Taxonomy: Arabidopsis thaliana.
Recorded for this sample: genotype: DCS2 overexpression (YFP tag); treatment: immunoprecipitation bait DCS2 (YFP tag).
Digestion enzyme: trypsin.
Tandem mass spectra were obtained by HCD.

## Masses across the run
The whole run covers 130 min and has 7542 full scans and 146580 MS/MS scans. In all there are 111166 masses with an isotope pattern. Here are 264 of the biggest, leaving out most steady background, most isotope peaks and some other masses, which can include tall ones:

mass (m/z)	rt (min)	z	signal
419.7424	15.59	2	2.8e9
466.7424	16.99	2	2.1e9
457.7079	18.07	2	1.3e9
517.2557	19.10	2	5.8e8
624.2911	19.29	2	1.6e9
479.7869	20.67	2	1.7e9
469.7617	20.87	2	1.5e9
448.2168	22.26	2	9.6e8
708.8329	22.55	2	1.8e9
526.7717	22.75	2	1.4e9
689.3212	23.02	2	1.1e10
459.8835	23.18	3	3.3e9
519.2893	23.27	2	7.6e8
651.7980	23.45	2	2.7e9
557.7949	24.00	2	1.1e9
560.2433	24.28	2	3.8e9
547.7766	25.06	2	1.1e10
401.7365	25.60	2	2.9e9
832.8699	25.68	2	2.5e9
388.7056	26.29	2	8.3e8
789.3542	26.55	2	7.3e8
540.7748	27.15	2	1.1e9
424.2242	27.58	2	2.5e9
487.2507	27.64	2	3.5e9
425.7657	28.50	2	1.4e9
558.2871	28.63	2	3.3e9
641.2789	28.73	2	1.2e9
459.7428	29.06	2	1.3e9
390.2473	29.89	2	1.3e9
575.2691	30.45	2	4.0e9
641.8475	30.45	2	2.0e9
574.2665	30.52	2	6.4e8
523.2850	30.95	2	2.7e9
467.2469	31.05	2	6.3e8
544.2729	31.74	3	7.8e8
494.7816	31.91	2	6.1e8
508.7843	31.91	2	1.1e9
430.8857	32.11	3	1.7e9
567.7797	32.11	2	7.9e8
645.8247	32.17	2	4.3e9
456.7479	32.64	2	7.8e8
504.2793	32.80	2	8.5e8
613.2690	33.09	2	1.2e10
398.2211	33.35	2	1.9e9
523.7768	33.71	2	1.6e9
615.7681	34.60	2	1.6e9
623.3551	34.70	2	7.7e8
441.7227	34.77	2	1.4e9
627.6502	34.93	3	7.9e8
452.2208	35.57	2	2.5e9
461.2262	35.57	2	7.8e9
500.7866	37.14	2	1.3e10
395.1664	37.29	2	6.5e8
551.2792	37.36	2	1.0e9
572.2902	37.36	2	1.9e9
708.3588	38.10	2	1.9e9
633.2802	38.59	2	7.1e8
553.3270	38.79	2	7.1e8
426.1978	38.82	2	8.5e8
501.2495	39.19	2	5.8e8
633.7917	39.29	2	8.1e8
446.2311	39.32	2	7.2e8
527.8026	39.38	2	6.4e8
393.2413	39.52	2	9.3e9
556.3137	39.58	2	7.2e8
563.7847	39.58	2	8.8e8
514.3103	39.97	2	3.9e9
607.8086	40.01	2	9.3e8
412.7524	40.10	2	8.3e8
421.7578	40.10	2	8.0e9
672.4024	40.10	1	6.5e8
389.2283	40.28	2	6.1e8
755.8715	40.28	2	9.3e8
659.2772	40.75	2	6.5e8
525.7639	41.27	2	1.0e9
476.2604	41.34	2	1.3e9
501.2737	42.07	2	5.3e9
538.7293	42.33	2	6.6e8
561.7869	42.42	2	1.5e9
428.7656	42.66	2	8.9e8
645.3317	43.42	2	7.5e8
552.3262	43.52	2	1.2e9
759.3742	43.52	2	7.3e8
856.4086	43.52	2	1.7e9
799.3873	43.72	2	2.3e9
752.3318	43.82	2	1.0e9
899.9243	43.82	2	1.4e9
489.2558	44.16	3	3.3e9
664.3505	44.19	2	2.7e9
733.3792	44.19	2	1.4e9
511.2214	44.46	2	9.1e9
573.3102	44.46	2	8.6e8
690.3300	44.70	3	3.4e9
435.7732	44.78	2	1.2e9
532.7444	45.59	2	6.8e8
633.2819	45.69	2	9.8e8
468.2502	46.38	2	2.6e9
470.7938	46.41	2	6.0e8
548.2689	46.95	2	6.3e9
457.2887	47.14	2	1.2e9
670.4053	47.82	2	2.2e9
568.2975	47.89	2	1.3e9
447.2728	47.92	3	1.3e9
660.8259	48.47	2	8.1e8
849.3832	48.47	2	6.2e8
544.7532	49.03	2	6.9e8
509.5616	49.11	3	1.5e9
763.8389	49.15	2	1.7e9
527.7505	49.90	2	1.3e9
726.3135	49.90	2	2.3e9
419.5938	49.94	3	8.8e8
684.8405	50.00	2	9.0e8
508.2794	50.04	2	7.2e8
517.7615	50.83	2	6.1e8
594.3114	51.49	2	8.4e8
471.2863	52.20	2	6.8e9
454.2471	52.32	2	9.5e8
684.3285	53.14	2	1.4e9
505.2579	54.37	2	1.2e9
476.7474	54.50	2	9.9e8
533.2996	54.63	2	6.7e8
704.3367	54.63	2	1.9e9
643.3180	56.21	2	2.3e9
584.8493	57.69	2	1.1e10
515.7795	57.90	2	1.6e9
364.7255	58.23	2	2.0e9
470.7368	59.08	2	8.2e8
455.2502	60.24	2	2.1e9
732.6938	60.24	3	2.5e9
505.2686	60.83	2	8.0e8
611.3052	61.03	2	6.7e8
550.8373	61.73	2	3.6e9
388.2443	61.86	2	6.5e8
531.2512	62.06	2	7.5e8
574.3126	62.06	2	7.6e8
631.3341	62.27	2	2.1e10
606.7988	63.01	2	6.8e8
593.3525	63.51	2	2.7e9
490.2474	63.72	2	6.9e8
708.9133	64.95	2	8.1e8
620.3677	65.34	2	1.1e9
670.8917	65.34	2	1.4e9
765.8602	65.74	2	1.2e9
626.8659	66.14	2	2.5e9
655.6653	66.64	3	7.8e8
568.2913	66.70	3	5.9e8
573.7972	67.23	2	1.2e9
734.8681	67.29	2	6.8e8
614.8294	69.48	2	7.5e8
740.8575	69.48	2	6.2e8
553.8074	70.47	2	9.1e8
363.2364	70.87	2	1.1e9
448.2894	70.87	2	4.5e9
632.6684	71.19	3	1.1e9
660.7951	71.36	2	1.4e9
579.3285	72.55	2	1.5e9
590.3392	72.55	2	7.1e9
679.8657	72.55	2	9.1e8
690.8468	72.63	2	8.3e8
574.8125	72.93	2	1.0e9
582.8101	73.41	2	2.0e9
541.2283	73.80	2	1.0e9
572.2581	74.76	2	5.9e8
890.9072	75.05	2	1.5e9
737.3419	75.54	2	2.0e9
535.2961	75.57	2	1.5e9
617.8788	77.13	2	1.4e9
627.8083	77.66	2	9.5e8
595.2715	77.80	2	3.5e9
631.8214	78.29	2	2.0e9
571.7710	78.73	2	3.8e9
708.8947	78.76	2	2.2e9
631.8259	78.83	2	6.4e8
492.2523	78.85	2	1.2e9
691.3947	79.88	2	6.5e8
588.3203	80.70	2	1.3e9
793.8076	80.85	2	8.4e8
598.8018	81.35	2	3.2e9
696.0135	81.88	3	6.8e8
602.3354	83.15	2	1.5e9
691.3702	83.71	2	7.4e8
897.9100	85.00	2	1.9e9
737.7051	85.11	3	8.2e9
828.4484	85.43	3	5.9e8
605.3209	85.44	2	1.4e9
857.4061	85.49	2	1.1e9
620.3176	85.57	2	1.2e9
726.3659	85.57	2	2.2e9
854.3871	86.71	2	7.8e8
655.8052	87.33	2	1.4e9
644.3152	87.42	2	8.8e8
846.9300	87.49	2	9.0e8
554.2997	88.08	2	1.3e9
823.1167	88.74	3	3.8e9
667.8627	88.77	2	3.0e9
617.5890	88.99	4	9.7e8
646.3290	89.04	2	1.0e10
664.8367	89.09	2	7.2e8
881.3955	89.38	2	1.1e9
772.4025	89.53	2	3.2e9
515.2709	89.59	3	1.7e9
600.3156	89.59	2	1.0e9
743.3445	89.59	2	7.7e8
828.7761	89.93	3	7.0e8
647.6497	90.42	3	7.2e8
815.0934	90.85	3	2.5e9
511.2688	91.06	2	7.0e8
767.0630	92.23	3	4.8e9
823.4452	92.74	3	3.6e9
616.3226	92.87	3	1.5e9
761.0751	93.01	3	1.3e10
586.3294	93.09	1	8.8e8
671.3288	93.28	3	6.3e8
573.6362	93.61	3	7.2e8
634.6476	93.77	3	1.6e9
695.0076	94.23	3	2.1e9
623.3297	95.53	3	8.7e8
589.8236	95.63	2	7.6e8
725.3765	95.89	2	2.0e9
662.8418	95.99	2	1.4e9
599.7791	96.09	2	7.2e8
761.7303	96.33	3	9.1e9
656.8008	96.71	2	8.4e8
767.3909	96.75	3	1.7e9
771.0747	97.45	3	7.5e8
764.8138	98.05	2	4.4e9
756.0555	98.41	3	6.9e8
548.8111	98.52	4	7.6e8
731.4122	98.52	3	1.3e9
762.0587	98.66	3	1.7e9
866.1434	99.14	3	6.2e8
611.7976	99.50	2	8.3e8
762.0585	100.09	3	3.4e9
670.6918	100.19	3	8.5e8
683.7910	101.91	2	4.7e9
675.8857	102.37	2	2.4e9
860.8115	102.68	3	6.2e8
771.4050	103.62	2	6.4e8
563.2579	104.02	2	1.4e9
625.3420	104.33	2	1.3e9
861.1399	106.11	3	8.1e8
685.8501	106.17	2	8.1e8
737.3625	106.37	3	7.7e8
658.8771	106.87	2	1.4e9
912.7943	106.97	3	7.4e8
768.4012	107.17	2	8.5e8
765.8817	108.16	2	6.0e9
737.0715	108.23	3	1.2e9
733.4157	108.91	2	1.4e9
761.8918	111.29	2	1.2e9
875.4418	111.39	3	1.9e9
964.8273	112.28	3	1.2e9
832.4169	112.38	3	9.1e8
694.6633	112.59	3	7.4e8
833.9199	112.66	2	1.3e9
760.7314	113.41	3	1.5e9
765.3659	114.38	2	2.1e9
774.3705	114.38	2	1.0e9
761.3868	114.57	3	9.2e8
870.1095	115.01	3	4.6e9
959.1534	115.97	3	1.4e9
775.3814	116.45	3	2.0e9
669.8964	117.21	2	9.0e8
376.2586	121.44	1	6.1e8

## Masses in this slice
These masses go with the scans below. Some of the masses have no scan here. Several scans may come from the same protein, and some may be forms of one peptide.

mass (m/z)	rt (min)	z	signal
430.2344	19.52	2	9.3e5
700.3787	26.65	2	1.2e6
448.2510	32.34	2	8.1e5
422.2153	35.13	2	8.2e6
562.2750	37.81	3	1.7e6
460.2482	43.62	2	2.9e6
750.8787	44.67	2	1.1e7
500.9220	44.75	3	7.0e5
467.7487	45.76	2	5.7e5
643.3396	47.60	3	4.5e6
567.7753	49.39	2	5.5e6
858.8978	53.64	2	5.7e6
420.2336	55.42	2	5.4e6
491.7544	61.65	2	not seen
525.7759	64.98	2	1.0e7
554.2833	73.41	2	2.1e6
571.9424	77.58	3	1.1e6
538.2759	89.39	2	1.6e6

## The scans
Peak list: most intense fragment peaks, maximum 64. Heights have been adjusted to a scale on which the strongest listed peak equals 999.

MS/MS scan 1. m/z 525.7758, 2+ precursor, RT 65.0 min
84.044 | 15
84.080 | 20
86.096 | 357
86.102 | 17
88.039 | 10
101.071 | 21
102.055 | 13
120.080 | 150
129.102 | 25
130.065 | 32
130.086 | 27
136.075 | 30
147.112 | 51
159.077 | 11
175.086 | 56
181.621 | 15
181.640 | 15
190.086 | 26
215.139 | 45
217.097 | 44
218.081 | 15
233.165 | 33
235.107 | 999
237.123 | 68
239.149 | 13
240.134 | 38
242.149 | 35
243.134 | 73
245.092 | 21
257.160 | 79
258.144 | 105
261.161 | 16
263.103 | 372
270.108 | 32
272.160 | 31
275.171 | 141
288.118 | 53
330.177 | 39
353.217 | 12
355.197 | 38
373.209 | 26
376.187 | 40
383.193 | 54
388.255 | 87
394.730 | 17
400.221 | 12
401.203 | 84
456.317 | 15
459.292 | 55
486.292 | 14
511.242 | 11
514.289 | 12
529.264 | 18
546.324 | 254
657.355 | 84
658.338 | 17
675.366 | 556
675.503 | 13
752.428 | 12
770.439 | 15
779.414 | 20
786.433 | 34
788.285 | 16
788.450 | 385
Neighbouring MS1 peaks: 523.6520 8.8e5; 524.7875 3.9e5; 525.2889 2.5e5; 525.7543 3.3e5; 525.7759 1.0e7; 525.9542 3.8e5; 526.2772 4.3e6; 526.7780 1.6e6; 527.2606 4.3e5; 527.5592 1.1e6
Assignment: DFIESAIQK
P(correct): 99%
Source protein: Phosphoethanolamine N-methyltransferase 2 (NMT2, Q944H0)
Fragment assignments:
* 235.107 = a2
* 675.366 = y6
* 788.450 = y7
* 263.103 = b2
* 86.096 = L/I immonium
* 546.324 = y5
* 120.080 = F immonium
* 275.171 = y2
* 258.144 = y2-NH3
* 388.255 = y3
* 657.355 = y6-H2O
* 401.203 = IESA internal
* 257.160 = y2-H2O
* 243.134 = IE internal
* 459.292 = y4
* 288.118 = ESA internal
* 147.112 = y1
* 215.139 = IE-CO internal
* 376.187 = b3
* 242.149 = IQ internal
* 233.165 = FI-CO internal
* 270.108 = ESA-H2O internal
* 272.160 = SAI internal
* 130.086 = y1-NH3
* 129.102 = y1-H2O
* 245.092 = b2-H2O
* 101.071 = Q immonium
* 84.080 = K-NH3 immonium
* 658.338 = y6-NH3
* 394.730 = y7(2+)
* 261.161 = FI internal
* 770.439 = y7-H2O
* 84.044 = E-H2O immonium
* 102.055 = E immonium
* 400.221 = SAIQ internal
* 159.077 = SA internal
* 88.039 = a1

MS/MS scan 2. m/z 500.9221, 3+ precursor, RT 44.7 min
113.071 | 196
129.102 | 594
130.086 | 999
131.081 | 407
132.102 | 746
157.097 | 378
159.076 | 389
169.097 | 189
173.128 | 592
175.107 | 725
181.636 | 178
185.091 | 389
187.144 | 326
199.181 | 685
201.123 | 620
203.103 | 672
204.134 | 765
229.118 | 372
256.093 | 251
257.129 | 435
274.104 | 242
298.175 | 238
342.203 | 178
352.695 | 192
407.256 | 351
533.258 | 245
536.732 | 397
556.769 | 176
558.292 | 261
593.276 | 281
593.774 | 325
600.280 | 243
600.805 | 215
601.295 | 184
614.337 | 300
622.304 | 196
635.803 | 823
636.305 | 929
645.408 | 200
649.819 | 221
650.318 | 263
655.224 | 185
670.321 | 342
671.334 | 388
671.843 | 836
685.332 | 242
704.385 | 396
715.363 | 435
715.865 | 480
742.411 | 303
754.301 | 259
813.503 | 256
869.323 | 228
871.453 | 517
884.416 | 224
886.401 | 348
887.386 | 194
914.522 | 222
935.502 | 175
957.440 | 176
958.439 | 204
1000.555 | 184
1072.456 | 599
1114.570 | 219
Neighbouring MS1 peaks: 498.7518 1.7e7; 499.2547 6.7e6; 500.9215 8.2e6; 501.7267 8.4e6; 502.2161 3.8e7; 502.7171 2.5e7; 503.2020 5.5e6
Assignment: ASDLDKEERPEVL
P(correct): 99%
Source protein: Phosphoethanolamine N-methyltransferase 2 (NMT2, Q944H0) (or a close relative)
Fragment assignments:
* 636.305 = b11(2+)+i
* 671.843 = y11(2+)
* 635.803 = b11(2+)
* 132.102 = y1
* 871.453 = y7
* 715.865 = y12(2+)+i
* 715.363 = y12(2+)
* 131.081 = a2
* 159.076 = b2
* 742.411 = y6
* 614.337 = y10(2+)
* 256.093 = b3-H2O
* 685.332 = b12(2+)
* 274.104 = b3
* 1114.570 = y9
* 342.203 = y3-H2O

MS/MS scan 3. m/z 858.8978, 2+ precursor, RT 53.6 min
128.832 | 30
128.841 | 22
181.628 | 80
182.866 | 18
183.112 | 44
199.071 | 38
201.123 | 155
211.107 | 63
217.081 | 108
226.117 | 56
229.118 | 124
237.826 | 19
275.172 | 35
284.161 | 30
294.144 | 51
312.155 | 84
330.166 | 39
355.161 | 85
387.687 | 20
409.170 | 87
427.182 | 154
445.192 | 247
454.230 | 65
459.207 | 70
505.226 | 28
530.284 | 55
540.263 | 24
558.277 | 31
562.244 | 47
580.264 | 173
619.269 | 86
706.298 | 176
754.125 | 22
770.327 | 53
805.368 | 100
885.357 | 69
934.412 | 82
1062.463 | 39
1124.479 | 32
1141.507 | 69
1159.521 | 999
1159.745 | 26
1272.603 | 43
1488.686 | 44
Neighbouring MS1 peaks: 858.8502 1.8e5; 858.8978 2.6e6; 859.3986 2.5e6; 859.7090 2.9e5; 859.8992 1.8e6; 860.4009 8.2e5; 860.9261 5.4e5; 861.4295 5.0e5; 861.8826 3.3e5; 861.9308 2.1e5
Assignment: EVTDIPQEVSGGDDGAK
P(correct): 99%
Source protein: hypothetical protein (At1g27090, A0A178W3A8)
Fragment assignments:
* 1159.521 = y12
* 445.192 = b4
* 706.298 = y8
* 580.264 = y12(2+)
* 201.123 = a2
* 427.182 = b4-H2O
* 229.118 = b2
* 217.081 = TD internal
* 805.368 = y9
* 619.269 = y7
* 355.161 = PQE internal
* 312.155 = b3-H2O
* 934.412 = y10
* 1141.507 = y12-H2O
* 454.230 = DIPQ internal
* 211.107 = b2-H2O
* 226.117 = PQ internal
* 530.284 = a5
* 562.244 = y6
* 1488.686 = y15
* 1272.603 = y13
* 1062.463 = y11
* 330.166 = b3
* 199.071 = TD-H2O internal
* 275.172 = y3
* 558.277 = b5
* 505.226 = y5
* 540.263 = b5-H2O

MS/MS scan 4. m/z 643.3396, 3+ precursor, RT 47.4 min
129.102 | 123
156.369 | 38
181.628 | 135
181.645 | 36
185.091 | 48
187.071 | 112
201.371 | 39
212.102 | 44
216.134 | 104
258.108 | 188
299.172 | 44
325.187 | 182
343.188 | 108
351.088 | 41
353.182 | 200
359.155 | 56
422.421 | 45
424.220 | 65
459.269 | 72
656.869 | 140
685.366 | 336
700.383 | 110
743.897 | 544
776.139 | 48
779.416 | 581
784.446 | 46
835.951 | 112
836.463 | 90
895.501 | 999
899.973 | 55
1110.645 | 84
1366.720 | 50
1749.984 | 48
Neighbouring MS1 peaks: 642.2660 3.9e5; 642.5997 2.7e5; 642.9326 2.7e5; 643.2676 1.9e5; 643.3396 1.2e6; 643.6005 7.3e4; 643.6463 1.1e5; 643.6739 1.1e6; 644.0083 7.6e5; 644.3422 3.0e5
Assignment: EGALASSTTSKPLPEVGQR
P(correct): 99%
Source protein: Inner membrane protein ALBINO3, chloroplastic (ALB3, Q8LBP4)
Fragment assignments:
* 895.501 = y8
* 779.416 = y15(2+)
* 743.897 = y14(2+)
* 685.366 = y6
* 353.182 = b4-H2O
* 258.108 = b3
* 656.869 = y12(2+)
* 835.951 = y16(2+)
* 187.071 = b2
* 700.383 = y13(2+)
* 343.188 = y6(2+)
* 216.134 = SK internal
* 1110.645 = y10
* 459.269 = y4
* 424.220 = b5-H2O
* 899.973 = y18(2+)

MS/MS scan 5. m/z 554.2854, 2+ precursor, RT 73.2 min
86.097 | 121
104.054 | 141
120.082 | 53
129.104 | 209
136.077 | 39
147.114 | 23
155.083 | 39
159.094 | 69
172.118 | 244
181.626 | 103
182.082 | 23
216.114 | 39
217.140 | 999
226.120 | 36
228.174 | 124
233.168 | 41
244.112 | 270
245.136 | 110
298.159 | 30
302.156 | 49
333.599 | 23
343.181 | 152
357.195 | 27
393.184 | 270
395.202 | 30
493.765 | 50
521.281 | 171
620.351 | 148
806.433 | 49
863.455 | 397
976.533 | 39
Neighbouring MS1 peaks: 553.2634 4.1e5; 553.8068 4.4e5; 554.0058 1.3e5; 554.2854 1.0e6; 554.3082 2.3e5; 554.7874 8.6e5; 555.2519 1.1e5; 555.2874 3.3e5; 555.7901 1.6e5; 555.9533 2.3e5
Assignment: MIGWVKPGGY
P(correct): 99%
Source protein: Phosphoethanolamine N-methyltransferase 2 (NMT2, Q944H0)
Fragment assignments:
* 217.140 = a2
* 863.455 = y8
* 244.112 = GW internal
* 393.184 = y4
* 521.281 = y5
* 343.181 = GWV internal
* 620.351 = y6
* 104.054 = M immonium
* 228.174 = VK internal
* 86.097 = L/I immonium
* 245.136 = b2
* 159.094 = W immonium
* 302.156 = b3
* 806.433 = y7
* 136.077 = Y immonium
* 976.533 = y9
* 155.083 = PG internal
* 395.202 = y7-NH3(2+)
* 357.195 = IGW internal
* 182.082 = y1

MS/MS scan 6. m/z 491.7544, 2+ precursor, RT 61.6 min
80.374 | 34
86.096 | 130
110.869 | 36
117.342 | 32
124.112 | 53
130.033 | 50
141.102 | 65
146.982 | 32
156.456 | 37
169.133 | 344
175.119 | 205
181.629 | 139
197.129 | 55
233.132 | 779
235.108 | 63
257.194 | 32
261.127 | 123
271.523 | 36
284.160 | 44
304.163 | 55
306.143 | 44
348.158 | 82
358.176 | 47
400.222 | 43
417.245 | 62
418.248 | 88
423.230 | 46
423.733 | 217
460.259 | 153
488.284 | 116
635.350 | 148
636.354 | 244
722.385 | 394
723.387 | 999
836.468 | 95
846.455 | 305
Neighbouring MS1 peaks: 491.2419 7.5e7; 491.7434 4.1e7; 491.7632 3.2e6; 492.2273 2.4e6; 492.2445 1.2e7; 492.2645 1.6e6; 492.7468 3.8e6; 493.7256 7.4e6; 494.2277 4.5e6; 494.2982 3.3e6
Assignment: M(ox)ISFALER
P(correct): 99%
Source protein: Phosphoethanolamine N-methyltransferase 2 (NMT2, Q944H0) (or a close relative)
Fragment assignments:
* 233.132 = a2
* 722.385 = y6
* 175.119 = y1
* 635.350 = y5
* 86.096 = L/I immonium
* 261.127 = b2
* 488.284 = y4
* 348.158 = b3
* 417.245 = y3
* 197.129 = b2-CH4SO
* 304.163 = y2
* 306.143 = SFA internal
* 284.160 = b3-CH4SO
* 400.222 = y3-NH3

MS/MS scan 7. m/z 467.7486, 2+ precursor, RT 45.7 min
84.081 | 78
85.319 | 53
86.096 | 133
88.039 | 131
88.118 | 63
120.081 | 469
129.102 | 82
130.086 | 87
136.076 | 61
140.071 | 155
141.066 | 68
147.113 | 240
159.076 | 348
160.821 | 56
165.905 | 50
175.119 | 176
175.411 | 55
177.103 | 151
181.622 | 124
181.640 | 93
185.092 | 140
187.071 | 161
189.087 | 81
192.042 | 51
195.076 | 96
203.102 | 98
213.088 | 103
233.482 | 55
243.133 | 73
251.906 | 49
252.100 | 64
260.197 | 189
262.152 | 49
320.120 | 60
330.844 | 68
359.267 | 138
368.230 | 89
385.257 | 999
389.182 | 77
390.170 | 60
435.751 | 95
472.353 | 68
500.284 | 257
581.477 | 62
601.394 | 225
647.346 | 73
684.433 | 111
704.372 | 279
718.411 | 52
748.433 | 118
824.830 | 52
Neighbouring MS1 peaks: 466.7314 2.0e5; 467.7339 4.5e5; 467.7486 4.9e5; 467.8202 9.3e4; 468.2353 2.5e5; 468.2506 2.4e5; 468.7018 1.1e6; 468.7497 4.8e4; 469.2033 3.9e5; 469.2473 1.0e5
Assignment: DAM(ox)ELVLK
P(correct): 99%
Source protein: Inner membrane protein ALBINO3, chloroplastic (ALB3, Q8LBP4)
Fragment assignments:
* 159.076 = a2
* 147.113 = y1
* 601.394 = y5
* 260.197 = y2
* 187.071 = b2
* 359.267 = y3
* 86.096 = L/I immonium
* 88.039 = a1
* 748.433 = y6
* 684.433 = y6-CH4SO
* 435.751 = parent-CH4SO(2+)
* 130.086 = y1-NH3
* 129.102 = y1-H2O
* 84.081 = K-NH3 immonium
* 472.353 = y4
* 390.170 = M(ox)EL internal

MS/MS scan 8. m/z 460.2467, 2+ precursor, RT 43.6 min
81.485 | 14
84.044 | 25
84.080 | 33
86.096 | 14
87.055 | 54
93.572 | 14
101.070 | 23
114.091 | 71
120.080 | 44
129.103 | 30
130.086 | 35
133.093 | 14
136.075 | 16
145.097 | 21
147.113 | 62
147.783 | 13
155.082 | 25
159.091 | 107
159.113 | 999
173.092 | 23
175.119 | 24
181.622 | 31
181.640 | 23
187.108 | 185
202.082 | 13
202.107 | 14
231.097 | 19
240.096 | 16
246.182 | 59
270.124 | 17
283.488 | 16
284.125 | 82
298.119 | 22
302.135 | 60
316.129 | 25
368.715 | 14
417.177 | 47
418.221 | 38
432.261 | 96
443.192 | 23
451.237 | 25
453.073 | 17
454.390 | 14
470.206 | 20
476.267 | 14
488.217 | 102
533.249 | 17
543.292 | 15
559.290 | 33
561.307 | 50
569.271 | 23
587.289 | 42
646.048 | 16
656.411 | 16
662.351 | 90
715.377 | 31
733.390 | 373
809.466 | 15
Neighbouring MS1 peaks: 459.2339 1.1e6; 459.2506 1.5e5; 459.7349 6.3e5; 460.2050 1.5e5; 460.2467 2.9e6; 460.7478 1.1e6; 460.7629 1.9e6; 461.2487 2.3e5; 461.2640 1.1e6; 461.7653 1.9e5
Assignment: SVATEWVK
P(correct): 99%
Source protein: Iron-sulfur cluster assembly protein 1 (ISU1, O49627) (or a close relative)
Fragment assignments:
* 159.113 = a2
* 733.390 = y6
* 187.108 = b2
* 159.091 = W immonium
* 488.217 = ATEW internal
* 432.261 = y3
* 662.351 = y5
* 284.125 = ATE-H2O internal
* 147.113 = y1
* 302.135 = ATE internal
* 246.182 = y2
* 561.307 = y4
* 417.177 = TEW internal
* 130.086 = y1-NH3
* 84.080 = K-NH3 immonium
* 715.377 = y6-H2O
* 129.103 = y1-H2O
* 316.129 = EW internal
* 84.044 = E-H2O immonium
* 451.237 = parent-H2O(2+)
* 155.082 = AT-H2O internal
* 173.092 = AT internal
* 298.119 = EW-H2O internal
* 145.097 = AT-CO internal
* 231.097 = TE internal
* 543.292 = y4-H2O

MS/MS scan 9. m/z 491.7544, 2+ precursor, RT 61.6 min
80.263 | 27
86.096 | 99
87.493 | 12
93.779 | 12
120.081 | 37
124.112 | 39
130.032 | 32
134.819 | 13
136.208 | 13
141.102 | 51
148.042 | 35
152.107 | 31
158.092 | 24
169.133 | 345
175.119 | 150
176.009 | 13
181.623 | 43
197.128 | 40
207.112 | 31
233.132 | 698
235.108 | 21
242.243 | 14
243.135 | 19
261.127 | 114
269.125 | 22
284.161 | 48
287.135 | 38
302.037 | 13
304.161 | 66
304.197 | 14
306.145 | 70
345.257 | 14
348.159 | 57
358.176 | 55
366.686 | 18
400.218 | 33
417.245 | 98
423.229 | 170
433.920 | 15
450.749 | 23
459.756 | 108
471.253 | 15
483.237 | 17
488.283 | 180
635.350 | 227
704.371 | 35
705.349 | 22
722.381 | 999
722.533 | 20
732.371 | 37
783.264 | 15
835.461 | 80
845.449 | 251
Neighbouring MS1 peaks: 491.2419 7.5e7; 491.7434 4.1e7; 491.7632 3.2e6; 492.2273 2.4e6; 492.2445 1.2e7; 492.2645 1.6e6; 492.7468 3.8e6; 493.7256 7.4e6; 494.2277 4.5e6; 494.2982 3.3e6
The same precursor as scan 6 and at about the same time. Recurring here: scan 6's b2, b3, y1, y2, y3, y4, y5 and y6.
Assignment: M(ox)ISFALER
P(correct): 99%
Source protein: Phosphoethanolamine N-methyltransferase 2 (NMT2, Q944H0) (or a close relative)
Fragment assignments:
* 722.381 = y6
* 233.132 = a2
* 635.350 = y5
* 488.283 = y4
* 175.119 = y1
* 261.127 = b2
* 459.756 = parent-CH4SO(2+)
* 86.096 = L/I immonium
* 417.245 = y3
* 835.461 = y7
* 306.145 = SFA internal
* 304.161 = y2
* 348.159 = b3
* 284.161 = b3-CH4SO
* 197.128 = b2-CH4SO
* 287.135 = y2-NH3
* 120.081 = F immonium
* 704.371 = y6-H2O
* 400.218 = y3-NH3
* 207.112 = SF-CO internal
* 158.092 = y1-NH3
* 705.349 = y6-NH3
* 235.108 = SF internal
* 243.135 = LE internal
* 483.237 = parent-NH3(2+)
* 471.253 = y4-NH3

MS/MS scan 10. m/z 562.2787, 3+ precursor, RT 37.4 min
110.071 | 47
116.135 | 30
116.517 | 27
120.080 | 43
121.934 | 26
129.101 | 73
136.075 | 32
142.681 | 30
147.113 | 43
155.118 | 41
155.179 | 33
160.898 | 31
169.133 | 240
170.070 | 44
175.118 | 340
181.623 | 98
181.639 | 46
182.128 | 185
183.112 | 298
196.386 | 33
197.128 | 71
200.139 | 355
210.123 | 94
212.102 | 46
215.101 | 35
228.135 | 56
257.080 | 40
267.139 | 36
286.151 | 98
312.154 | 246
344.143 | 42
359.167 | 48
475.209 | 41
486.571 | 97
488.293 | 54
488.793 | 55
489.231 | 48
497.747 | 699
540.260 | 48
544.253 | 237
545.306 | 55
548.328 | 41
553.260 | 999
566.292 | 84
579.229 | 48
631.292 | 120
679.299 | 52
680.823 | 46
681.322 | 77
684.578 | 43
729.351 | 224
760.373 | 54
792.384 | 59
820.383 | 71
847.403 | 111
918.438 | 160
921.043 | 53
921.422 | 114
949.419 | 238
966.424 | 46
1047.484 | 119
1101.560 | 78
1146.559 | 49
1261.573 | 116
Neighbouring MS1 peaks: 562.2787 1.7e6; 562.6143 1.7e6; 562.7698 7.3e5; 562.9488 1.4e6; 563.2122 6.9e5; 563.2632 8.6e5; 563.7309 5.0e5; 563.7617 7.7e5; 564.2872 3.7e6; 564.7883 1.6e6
Assignment: QVPVDVEASGHYQQK
P(correct): 99%
Source protein: hypothetical protein (At1g27090, A0A178W3A8)
Fragment assignments:
* 200.139 = a2
* 312.154 = PVD internal
* 729.351 = y13(2+)
* 918.438 = y8
* 631.292 = y11(2+)
* 1047.484 = y9
* 1261.573 = y11
* 847.403 = y7
* 486.571 = y13(3+)
* 210.123 = b2-H2O
* 566.292 = y4
* 129.101 = y1-H2O
* 228.135 = b2
* 760.373 = y6
* 1146.559 = y10
* 110.071 = H immonium
* 680.823 = y12(2+)
* 147.113 = y1
* 344.143 = DVE internal
* 136.075 = Y immonium

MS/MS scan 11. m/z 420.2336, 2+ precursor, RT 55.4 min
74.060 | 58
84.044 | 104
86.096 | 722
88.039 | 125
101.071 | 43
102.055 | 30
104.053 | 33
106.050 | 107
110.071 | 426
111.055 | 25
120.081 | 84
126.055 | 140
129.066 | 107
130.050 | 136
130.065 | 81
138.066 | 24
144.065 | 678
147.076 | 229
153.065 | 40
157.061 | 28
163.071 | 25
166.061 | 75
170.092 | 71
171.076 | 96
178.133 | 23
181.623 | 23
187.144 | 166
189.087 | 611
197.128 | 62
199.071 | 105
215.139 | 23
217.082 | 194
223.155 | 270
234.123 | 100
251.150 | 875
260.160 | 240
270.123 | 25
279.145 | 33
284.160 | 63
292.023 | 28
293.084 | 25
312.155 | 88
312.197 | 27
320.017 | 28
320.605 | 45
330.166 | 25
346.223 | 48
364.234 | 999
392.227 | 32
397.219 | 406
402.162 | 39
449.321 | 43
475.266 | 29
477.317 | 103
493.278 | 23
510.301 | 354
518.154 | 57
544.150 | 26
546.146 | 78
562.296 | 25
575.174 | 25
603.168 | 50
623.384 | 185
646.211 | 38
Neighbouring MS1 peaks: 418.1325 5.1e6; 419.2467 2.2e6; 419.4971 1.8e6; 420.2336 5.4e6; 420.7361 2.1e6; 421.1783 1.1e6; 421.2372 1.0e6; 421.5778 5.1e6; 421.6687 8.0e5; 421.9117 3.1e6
Assignment: DTILHIQ
P(correct): 98%
Source protein: Phosphoethanolamine N-methyltransferase 2 (NMT2, Q944H0) (or a close relative)
Fragment assignments:
* 364.234 = ILH internal
* 251.150 = LH internal
* 86.096 = L/I immonium
* 189.087 = a2
* 110.071 = H immonium
* 397.219 = y3
* 510.301 = y4
* 223.155 = LH-CO internal
* 260.160 = y2
* 147.076 = y1
* 217.082 = b2
* 623.384 = y5
* 187.144 = TI-CO internal
* 130.050 = y1-NH3
* 88.039 = a1
* 129.066 = y1-H2O
* 199.071 = b2-H2O
* 84.044 = Q-NH3 immonium
* 477.317 = ILHI internal
* 312.155 = b3-H2O
* 197.128 = TI-H2O internal
* 74.060 = T immonium
* 101.071 = Q immonium
* 312.197 = y5(2+)
* 330.166 = b3
* 562.296 = b5-H2O
* 215.139 = TI internal
* 493.278 = y4-NH3

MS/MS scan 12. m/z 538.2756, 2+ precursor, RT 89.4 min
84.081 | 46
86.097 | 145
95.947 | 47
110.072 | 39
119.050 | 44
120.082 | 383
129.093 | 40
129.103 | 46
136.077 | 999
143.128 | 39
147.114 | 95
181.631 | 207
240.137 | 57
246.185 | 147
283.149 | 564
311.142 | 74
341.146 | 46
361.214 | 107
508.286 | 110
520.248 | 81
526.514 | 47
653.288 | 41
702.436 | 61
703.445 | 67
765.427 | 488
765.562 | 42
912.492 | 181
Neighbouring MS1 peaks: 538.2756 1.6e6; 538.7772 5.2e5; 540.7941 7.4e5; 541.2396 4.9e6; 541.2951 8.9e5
Assignment: YFGSLFDVK
P(correct): 99%
Source protein: hypothetical protein (At1g27090, A0A178W3A8)
Fragment assignments:
* 136.077 = Y immonium
* 283.149 = a2
* 765.427 = y7
* 120.082 = F immonium
* 912.492 = y8
* 246.185 = y2
* 86.097 = L/I immonium
* 508.286 = y4
* 361.214 = y3
* 147.114 = y1
* 311.142 = b2
* 129.103 = y1-H2O
* 84.081 = K-NH3 immonium

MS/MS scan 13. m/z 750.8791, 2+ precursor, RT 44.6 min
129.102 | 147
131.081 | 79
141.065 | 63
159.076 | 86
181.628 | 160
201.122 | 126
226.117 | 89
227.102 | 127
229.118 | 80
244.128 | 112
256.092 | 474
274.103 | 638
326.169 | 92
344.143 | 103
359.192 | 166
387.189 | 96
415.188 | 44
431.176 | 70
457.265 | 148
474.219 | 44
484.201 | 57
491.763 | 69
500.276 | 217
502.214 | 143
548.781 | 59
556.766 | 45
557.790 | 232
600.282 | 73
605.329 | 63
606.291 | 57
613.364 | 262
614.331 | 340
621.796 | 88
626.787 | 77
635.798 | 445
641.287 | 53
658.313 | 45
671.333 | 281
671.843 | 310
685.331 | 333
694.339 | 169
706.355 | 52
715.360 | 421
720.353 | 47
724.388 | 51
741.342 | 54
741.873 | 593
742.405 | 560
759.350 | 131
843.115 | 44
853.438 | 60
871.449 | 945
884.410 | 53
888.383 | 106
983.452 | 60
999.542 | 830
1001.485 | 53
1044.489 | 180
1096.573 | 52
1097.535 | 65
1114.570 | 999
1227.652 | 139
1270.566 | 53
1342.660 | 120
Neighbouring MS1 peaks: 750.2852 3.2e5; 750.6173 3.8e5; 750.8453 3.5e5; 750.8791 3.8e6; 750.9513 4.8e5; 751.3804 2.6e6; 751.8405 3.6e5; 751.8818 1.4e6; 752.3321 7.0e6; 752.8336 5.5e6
The same neutral mass as scan 2, at another charge and at about the same time. The peaks in common include scan 2's b11(2+), b12(2+), y6, y7, y9, y10(2+), y11(2+) and y12(2+).
Assignment: ASDLDKEERPEVL
P(correct): 99%
Source protein: Phosphoethanolamine N-methyltransferase 2 (NMT2, Q944H0) (or a close relative)
Fragment assignments:
* 1114.570 = y9
* 871.449 = y7
* 999.542 = y8
* 274.103 = b3
* 741.873 = parent-H2O(2+)
* 742.405 = y6
* 256.092 = b3-H2O
* 635.798 = b11(2+)
* 715.360 = y12(2+)
* 614.331 = y10(2+)
* 685.331 = b12(2+)
* 671.843 = y11(2+)
* 613.364 = y5
* 557.790 = y9(2+)
* 500.276 = y8(2+)
* 1044.489 = b9
* 359.192 = a4
* 457.265 = y4
* 502.214 = b5
* 1227.652 = y10
* 759.350 = b7
* 227.102 = PE internal
* 201.122 = DL-CO internal
* 244.128 = DK internal
* 888.383 = b8
* 344.143 = DLD internal
* 387.189 = b4
* 326.169 = PEV internal
* 159.076 = b2
* 229.118 = DL internal
* 131.081 = a2
* 626.787 = b11-H2O(2+)
* 431.176 = SDLD internal
* 491.763 = y8-NH3(2+)
* 1097.535 = y9-NH3
* 605.329 = y10-H2O(2+)
* 141.065 = b2-H2O
* 853.438 = y7-H2O
* 548.781 = y9-H2O(2+)
* 484.201 = b5-H2O
* 741.342 = b7-H2O
* 706.355 = y12-H2O(2+)
* 474.219 = a5

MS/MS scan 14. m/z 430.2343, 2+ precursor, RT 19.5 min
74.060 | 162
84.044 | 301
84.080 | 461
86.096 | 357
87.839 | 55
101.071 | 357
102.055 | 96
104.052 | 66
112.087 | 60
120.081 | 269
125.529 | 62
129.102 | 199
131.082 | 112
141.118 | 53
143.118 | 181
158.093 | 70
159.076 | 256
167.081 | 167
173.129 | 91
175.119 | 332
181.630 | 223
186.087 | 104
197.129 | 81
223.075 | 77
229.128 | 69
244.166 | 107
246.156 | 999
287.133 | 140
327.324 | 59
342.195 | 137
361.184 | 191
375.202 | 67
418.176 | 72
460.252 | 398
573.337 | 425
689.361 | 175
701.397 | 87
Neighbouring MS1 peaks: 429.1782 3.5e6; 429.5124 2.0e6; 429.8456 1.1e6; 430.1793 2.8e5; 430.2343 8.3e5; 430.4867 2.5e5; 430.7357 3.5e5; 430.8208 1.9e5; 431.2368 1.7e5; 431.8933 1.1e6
Assignment: TGQIVDAR
P(correct): 99%
Source protein: Iron-sulfur cluster assembly protein 1 (ISU1, O49627)
Fragment assignments:
* 246.156 = y2
* 573.337 = y5
* 460.252 = y4
* 101.071 = Q immonium
* 86.096 = L/I immonium
* 175.119 = y1
* 84.044 = Q-NH3 immonium
* 159.076 = b2
* 361.184 = y3
* 74.060 = a1
* 287.133 = b3
* 342.195 = y6-H2O(2+)
* 131.082 = a2
* 186.087 = GQ internal
* 701.397 = y6
* 158.093 = y1-NH3
* 229.128 = y2-NH3
* 112.087 = R-NH3 immonium

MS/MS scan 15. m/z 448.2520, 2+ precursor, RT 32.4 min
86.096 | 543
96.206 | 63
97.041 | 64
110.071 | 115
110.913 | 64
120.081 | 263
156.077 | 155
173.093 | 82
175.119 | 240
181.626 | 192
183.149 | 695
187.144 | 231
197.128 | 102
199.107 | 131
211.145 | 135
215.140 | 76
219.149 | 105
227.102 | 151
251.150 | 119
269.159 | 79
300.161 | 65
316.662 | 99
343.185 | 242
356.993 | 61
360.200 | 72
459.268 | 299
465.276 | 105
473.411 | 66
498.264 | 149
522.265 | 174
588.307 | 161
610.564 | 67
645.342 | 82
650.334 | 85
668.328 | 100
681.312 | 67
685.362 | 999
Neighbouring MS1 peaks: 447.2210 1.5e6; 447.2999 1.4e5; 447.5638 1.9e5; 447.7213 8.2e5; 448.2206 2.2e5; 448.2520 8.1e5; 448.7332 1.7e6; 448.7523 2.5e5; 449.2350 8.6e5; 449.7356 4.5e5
Relative to scan 4, the neutral mass is about 1032.51 Da lighter. Shared peaks include that scan's y4, y6 and y6(2+).
Assignment: PLPEVGQR
P(correct): 99%
Source protein: Inner membrane protein ALBINO3, chloroplastic (ALB3, Q8LBP4)
Fragment assignments:
* 685.362 = y6
* 183.149 = a2
* 86.096 = L/I immonium
* 459.268 = y4
* 343.185 = y6(2+)
* 175.119 = y1
* 588.307 = y5
* 227.102 = PE internal
* 211.145 = b2
* 199.107 = PE-CO internal
* 668.328 = y6-NH3
* 360.200 = y3

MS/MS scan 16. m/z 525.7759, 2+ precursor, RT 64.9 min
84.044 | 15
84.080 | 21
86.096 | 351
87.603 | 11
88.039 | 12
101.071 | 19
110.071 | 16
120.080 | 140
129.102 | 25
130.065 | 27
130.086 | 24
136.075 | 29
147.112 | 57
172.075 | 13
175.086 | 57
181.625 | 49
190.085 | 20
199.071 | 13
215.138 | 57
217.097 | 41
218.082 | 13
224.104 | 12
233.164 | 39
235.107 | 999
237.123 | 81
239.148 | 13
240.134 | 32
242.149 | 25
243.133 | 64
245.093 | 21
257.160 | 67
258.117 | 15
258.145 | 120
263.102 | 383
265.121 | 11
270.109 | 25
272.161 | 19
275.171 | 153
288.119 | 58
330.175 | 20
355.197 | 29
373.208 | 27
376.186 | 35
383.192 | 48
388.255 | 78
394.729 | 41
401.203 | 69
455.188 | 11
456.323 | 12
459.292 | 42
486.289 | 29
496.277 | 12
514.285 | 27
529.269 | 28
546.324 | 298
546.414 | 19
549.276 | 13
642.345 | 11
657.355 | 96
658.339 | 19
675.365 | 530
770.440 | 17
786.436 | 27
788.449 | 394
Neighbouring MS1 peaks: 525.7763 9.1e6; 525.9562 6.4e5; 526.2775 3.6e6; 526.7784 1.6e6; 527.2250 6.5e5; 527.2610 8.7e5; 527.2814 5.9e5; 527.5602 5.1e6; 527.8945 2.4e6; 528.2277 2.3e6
The same precursor as scan 1 and at about the same time. Shared peaks include scan 1's y1, y2, y3, y4, y5, y6, y7 and y7(2+).
Assignment: DFIESAIQK
P(correct): 99%
Source protein: Phosphoethanolamine N-methyltransferase 2 (NMT2, Q944H0)
Fragment assignments:
* 235.107 = a2
* 675.365 = y6
* 788.449 = y7
* 263.102 = b2
* 86.096 = L/I immonium
* 546.324 = y5
* 275.171 = y2
* 120.080 = F immonium
* 258.145 = y2-NH3
* 657.355 = y6-H2O
* 388.255 = y3
* 401.203 = IESA internal
* 257.160 = y2-H2O
* 243.133 = IE internal
* 288.119 = ESA internal
* 215.138 = IE-CO internal
* 147.112 = y1
* 459.292 = y4
* 394.729 = y7(2+)
* 376.186 = b3
* 129.102 = y1-H2O
* 270.109 = ESA-H2O internal
* 242.149 = IQ internal
* 130.086 = y1-NH3
* 245.093 = b2-H2O
* 84.080 = K-NH3 immonium
* 272.161 = SAI internal
* 658.339 = y6-NH3
* 101.071 = Q immonium
* 770.440 = y7-H2O
* 84.044 = E-H2O immonium
* 88.039 = a1

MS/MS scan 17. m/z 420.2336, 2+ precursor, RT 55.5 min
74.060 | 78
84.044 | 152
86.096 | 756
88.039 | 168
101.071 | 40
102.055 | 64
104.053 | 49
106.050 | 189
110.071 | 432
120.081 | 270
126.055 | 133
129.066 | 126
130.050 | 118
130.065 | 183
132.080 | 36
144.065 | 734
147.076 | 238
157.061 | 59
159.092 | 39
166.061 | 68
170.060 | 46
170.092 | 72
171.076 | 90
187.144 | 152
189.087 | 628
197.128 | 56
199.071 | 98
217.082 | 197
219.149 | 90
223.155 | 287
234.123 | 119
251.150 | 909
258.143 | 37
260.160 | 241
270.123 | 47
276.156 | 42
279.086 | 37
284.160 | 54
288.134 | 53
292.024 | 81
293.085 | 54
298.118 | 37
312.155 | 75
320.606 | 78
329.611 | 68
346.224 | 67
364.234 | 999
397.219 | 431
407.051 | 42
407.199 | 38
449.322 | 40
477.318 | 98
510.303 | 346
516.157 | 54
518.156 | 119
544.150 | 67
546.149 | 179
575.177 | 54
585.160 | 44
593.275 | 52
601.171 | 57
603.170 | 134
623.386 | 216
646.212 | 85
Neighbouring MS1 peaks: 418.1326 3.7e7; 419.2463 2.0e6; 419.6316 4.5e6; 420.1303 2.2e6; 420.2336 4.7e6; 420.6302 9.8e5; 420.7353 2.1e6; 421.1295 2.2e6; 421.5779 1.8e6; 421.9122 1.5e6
Same precursor as scan 11 and at about the same time. Recurring here: scan 11's b2, y1, y2, y3, y4 and y5.
Assignment: DTILHIQ
P(correct): 98%
Source protein: Phosphoethanolamine N-methyltransferase 2 (NMT2, Q944H0) (or a close relative)
Fragment assignments:
* 364.234 = ILH internal
* 86.096 = L/I immonium
* 189.087 = a2
* 110.071 = H immonium
* 397.219 = y3
* 510.303 = y4
* 260.160 = y2
* 147.076 = y1
* 623.386 = y5
* 217.082 = b2
* 88.039 = a1
* 84.044 = Q-NH3 immonium
* 129.066 = y1-H2O
* 130.050 = y1-NH3
* 199.071 = b2-H2O
* 477.318 = ILHI internal
* 74.060 = T immonium
* 312.155 = b3-H2O
* 101.071 = Q immonium

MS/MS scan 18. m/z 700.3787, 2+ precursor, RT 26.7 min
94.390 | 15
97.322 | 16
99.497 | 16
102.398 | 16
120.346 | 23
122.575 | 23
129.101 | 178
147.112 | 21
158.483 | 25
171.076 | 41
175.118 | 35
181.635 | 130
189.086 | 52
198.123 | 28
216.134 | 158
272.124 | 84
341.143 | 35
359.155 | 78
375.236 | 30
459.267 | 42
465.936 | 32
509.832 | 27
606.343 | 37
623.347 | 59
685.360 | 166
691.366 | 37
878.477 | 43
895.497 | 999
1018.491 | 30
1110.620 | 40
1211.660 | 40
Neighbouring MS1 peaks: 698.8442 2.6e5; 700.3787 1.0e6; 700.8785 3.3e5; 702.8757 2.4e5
Compared with scan 15, this peptide measures about 504.25 Da heavier. The peaks in common include scan 15's y1, y4 and y6.
Assignment: STTSKPLPEVGQR
P(correct): 99%
Source protein: Inner membrane protein ALBINO3, chloroplastic (ALB3, Q8LBP4)
Fragment assignments:
* 895.497 = y8
* 685.360 = y6
* 216.134 = SK internal
* 272.124 = b3-H2O
* 359.155 = b4-H2O
* 189.086 = b2
* 878.477 = y8-NH3
* 459.267 = y4
* 171.076 = b2-H2O
* 1110.620 = y10
* 1211.660 = y11
* 691.366 = parent-H2O(2+)
* 606.343 = y11(2+)
* 175.118 = y1
* 198.123 = SK-H2O internal

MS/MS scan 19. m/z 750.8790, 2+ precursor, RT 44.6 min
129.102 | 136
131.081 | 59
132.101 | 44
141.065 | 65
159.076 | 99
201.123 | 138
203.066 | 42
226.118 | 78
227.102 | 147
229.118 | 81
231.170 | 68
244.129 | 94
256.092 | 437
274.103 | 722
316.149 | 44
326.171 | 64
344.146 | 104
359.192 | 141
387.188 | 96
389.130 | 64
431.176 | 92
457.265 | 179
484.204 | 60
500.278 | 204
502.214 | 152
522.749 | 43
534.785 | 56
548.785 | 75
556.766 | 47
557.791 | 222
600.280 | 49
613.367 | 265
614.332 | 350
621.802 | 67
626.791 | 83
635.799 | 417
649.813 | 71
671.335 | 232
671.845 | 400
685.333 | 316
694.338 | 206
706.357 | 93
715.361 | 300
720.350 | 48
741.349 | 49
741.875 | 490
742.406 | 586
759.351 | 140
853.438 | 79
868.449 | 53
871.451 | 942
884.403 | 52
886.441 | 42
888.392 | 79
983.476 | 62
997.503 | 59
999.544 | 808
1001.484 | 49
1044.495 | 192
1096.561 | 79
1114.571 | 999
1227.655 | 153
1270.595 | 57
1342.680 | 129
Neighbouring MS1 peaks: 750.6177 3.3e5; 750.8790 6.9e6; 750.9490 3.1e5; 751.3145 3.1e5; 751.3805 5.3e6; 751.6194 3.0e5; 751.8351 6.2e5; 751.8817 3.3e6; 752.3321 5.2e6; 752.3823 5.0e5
The same precursor as scan 13 and at about the same time. Recurring here: scan 13's y8, y8(2+), y9, y9(2+), y10, y10(2+), y11(2+) and y12(2+).
Assignment: ASDLDKEERPEVL
P(correct): 99%
Source protein: Phosphoethanolamine N-methyltransferase 2 (NMT2, Q944H0) (or a close relative)
Fragment assignments:
* 1114.571 = y9
* 871.451 = y7
* 999.544 = y8
* 274.103 = b3
* 742.406 = y6
* 741.875 = parent-H2O(2+)
* 256.092 = b3-H2O
* 635.799 = b11(2+)
* 671.845 = y11(2+)
* 614.332 = y10(2+)
* 685.333 = b12(2+)
* 715.361 = y12(2+)
* 613.367 = y5
* 557.791 = y9(2+)
* 500.278 = y8(2+)
* 1044.495 = b9
* 457.265 = y4
* 1227.655 = y10
* 502.214 = b5
* 227.102 = PE internal
* 359.192 = a4
* 759.351 = b7
* 201.123 = DL-CO internal
* 1342.680 = y11
* 344.146 = DLD internal
* 159.076 = b2
* 387.188 = b4
* 244.129 = DK internal
* 706.357 = y12-H2O(2+)
* 431.176 = SDLD internal
* 626.791 = b11-H2O(2+)
* 229.118 = DL internal
* 853.438 = y7-H2O
* 888.392 = b8
* 1096.561 = y9-H2O
* 548.785 = y9-H2O(2+)
* 231.170 = y2
* 141.065 = b2-H2O
* 326.171 = PEV internal
* 484.204 = b5-H2O
* 131.081 = a2
* 1270.595 = b11
* 316.149 = SDL internal
* 132.101 = y1
* 522.749 = b9(2+)
* 203.066 = SD internal

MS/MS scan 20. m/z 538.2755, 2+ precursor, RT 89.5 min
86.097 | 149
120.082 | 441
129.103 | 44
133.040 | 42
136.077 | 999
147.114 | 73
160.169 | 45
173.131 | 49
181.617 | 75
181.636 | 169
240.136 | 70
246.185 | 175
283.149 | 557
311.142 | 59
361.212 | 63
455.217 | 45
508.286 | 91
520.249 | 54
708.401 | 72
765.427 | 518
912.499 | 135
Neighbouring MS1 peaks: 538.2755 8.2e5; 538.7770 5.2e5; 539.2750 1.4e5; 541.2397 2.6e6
The same precursor as scan 12 and at about the same time. Shared peaks include that scan's b2, y1, y2, y3, y4, y7 and y8.
Assignment: YFGSLFDVK
P(correct): 99%
Source protein: hypothetical protein (At1g27090, A0A178W3A8)
Fragment assignments:
* 136.077 = Y immonium
* 283.149 = a2
* 765.427 = y7
* 120.082 = F immonium
* 246.185 = y2
* 86.097 = L/I immonium
* 912.499 = y8
* 508.286 = y4
* 147.114 = y1
* 708.401 = y6
* 361.212 = y3
* 311.142 = b2
* 129.103 = y1-H2O

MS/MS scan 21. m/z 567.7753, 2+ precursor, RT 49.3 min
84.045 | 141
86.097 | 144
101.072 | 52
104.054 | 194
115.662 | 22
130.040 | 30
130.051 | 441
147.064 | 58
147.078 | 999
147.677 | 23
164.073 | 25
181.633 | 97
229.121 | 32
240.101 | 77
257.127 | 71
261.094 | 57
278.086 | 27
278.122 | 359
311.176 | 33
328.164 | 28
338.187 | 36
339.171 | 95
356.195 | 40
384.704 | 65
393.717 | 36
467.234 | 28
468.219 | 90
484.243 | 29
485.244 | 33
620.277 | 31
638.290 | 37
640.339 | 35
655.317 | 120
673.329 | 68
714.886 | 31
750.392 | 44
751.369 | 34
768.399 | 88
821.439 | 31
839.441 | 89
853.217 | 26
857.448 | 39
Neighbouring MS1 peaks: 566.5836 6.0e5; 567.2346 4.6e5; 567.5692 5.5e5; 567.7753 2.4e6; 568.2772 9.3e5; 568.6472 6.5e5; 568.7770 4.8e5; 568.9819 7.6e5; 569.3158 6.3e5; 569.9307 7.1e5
Assignment: QQVESTLAMQ
P(correct): 99%
Source protein: Inner membrane protein ALBINO3, chloroplastic (ALB3, Q8LBP4)
Fragment assignments:
* 147.078 = y1
* 130.051 = y1-NH3
* 278.122 = y2
* 104.054 = M immonium
* 86.097 = L/I immonium
* 84.045 = E-H2O immonium
* 655.317 = b6-H2O
* 339.171 = b3-NH3
* 468.219 = b4-NH3
* 839.441 = b8-H2O
* 768.399 = b7-H2O
* 240.101 = b2-NH3
* 257.127 = b2
* 673.329 = b6
* 261.094 = y2-NH3
* 101.072 = a1
* 356.195 = b3
* 857.448 = b8
* 338.187 = b3-H2O
* 485.244 = b4
* 229.121 = VE internal
* 467.234 = b4-H2O

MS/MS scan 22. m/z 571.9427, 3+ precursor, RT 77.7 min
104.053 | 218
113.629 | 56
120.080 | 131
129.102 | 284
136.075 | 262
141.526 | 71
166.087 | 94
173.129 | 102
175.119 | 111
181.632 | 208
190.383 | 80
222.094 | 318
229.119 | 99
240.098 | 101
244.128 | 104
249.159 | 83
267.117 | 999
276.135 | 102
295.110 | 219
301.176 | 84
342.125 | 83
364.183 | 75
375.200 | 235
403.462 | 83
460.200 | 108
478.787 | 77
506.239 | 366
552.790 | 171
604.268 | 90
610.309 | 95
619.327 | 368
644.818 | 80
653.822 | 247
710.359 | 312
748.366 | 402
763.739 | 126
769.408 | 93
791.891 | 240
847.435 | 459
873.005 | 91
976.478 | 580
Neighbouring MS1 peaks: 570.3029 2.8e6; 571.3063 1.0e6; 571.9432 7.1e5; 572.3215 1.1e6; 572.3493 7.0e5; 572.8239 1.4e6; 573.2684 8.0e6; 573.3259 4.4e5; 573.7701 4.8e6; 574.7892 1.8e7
Assignment: MYLSDKEVELMAER
P(correct): 99%
Source protein: Phosphoethanolamine N-methyltransferase 2 (NMT2, Q944H0)
Fragment assignments:
* 267.117 = a2
* 976.478 = y8
* 847.435 = y7
* 748.366 = y6
* 619.327 = y5
* 506.239 = y4
* 710.359 = y12(2+)
* 136.075 = Y immonium
* 653.822 = y11(2+)
* 791.891 = y13(2+)
* 375.200 = y3
* 295.110 = b2
* 104.053 = M immonium
* 552.790 = y9(2+)
* 175.119 = y1
* 460.200 = SDKE internal
* 244.128 = DK internal
* 229.119 = EV internal
* 610.309 = y10(2+)
* 644.818 = y11-H2O(2+)

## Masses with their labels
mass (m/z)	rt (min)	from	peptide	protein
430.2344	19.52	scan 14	TGQIVDAR	ISU1
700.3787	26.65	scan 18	STTSKPLPEVGQR	ALB3
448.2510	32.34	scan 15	PLPEVGQR	ALB3
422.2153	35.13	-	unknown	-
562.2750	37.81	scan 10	QVPVDVEASGHYQQK	hypothetical protein (A0A178W3A8)
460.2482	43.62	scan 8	SVATEWVK	ISU1 (or a close relative)
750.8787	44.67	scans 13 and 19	ASDLDKEERPEVL	NMT2 (or a close relative)
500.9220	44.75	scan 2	ASDLDKEERPEVL	NMT2 (or a close relative)
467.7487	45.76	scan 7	DAM(ox)ELVLK	ALB3
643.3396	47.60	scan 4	EGALASSTTSKPLPEVGQR	ALB3
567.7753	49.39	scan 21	QQVESTLAMQ	ALB3
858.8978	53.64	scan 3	EVTDIPQEVSGGDDGAK	hypothetical protein (A0A178W3A8)
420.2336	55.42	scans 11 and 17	DTILHIQ	NMT2 (or a close relative)
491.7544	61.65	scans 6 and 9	M(ox)ISFALER	NMT2 (or a close relative)
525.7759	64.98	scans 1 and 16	DFIESAIQK	NMT2
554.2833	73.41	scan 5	MIGWVKPGGY	NMT2
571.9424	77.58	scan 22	MYLSDKEVELMAER	NMT2
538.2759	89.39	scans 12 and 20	YFGSLFDVK	hypothetical protein (A0A178W3A8)

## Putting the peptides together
- Scans 1, 2, 5, 6, 9, 11, 13, 16, 17, 19 and 22: 6 peptides of Phosphoethanolamine N-methyltransferase 2 (NMT2, Q944H0). These scans cover residues 34-46, 82-90, 130-153, 317-324 and 356-362 of its 491 residues. 3 of the peptides could also come from a close relative.
- Scans 3, 10, 12 and 20: 3 peptides of hypothetical protein (At1g27090, A0A178W3A8). These scans cover residues 102-118, 127-135 and 263-277 of its 420 residues.
- Scans 4, 7, 15, 18 and 21: 5 peptides of Inner membrane protein ALBINO3, chloroplastic (ALB3, Q8LBP4). These scans cover residues 118-125, 161-170 and 433-451 of its 462 residues.
- Scans 8 and 14: 2 peptides of Iron-sulfur cluster assembly protein 1 (ISU1, O49627). These scans cover residues 77-84 and 98-105 of its 167 residues. 1 of the peptides could also come from a close relative.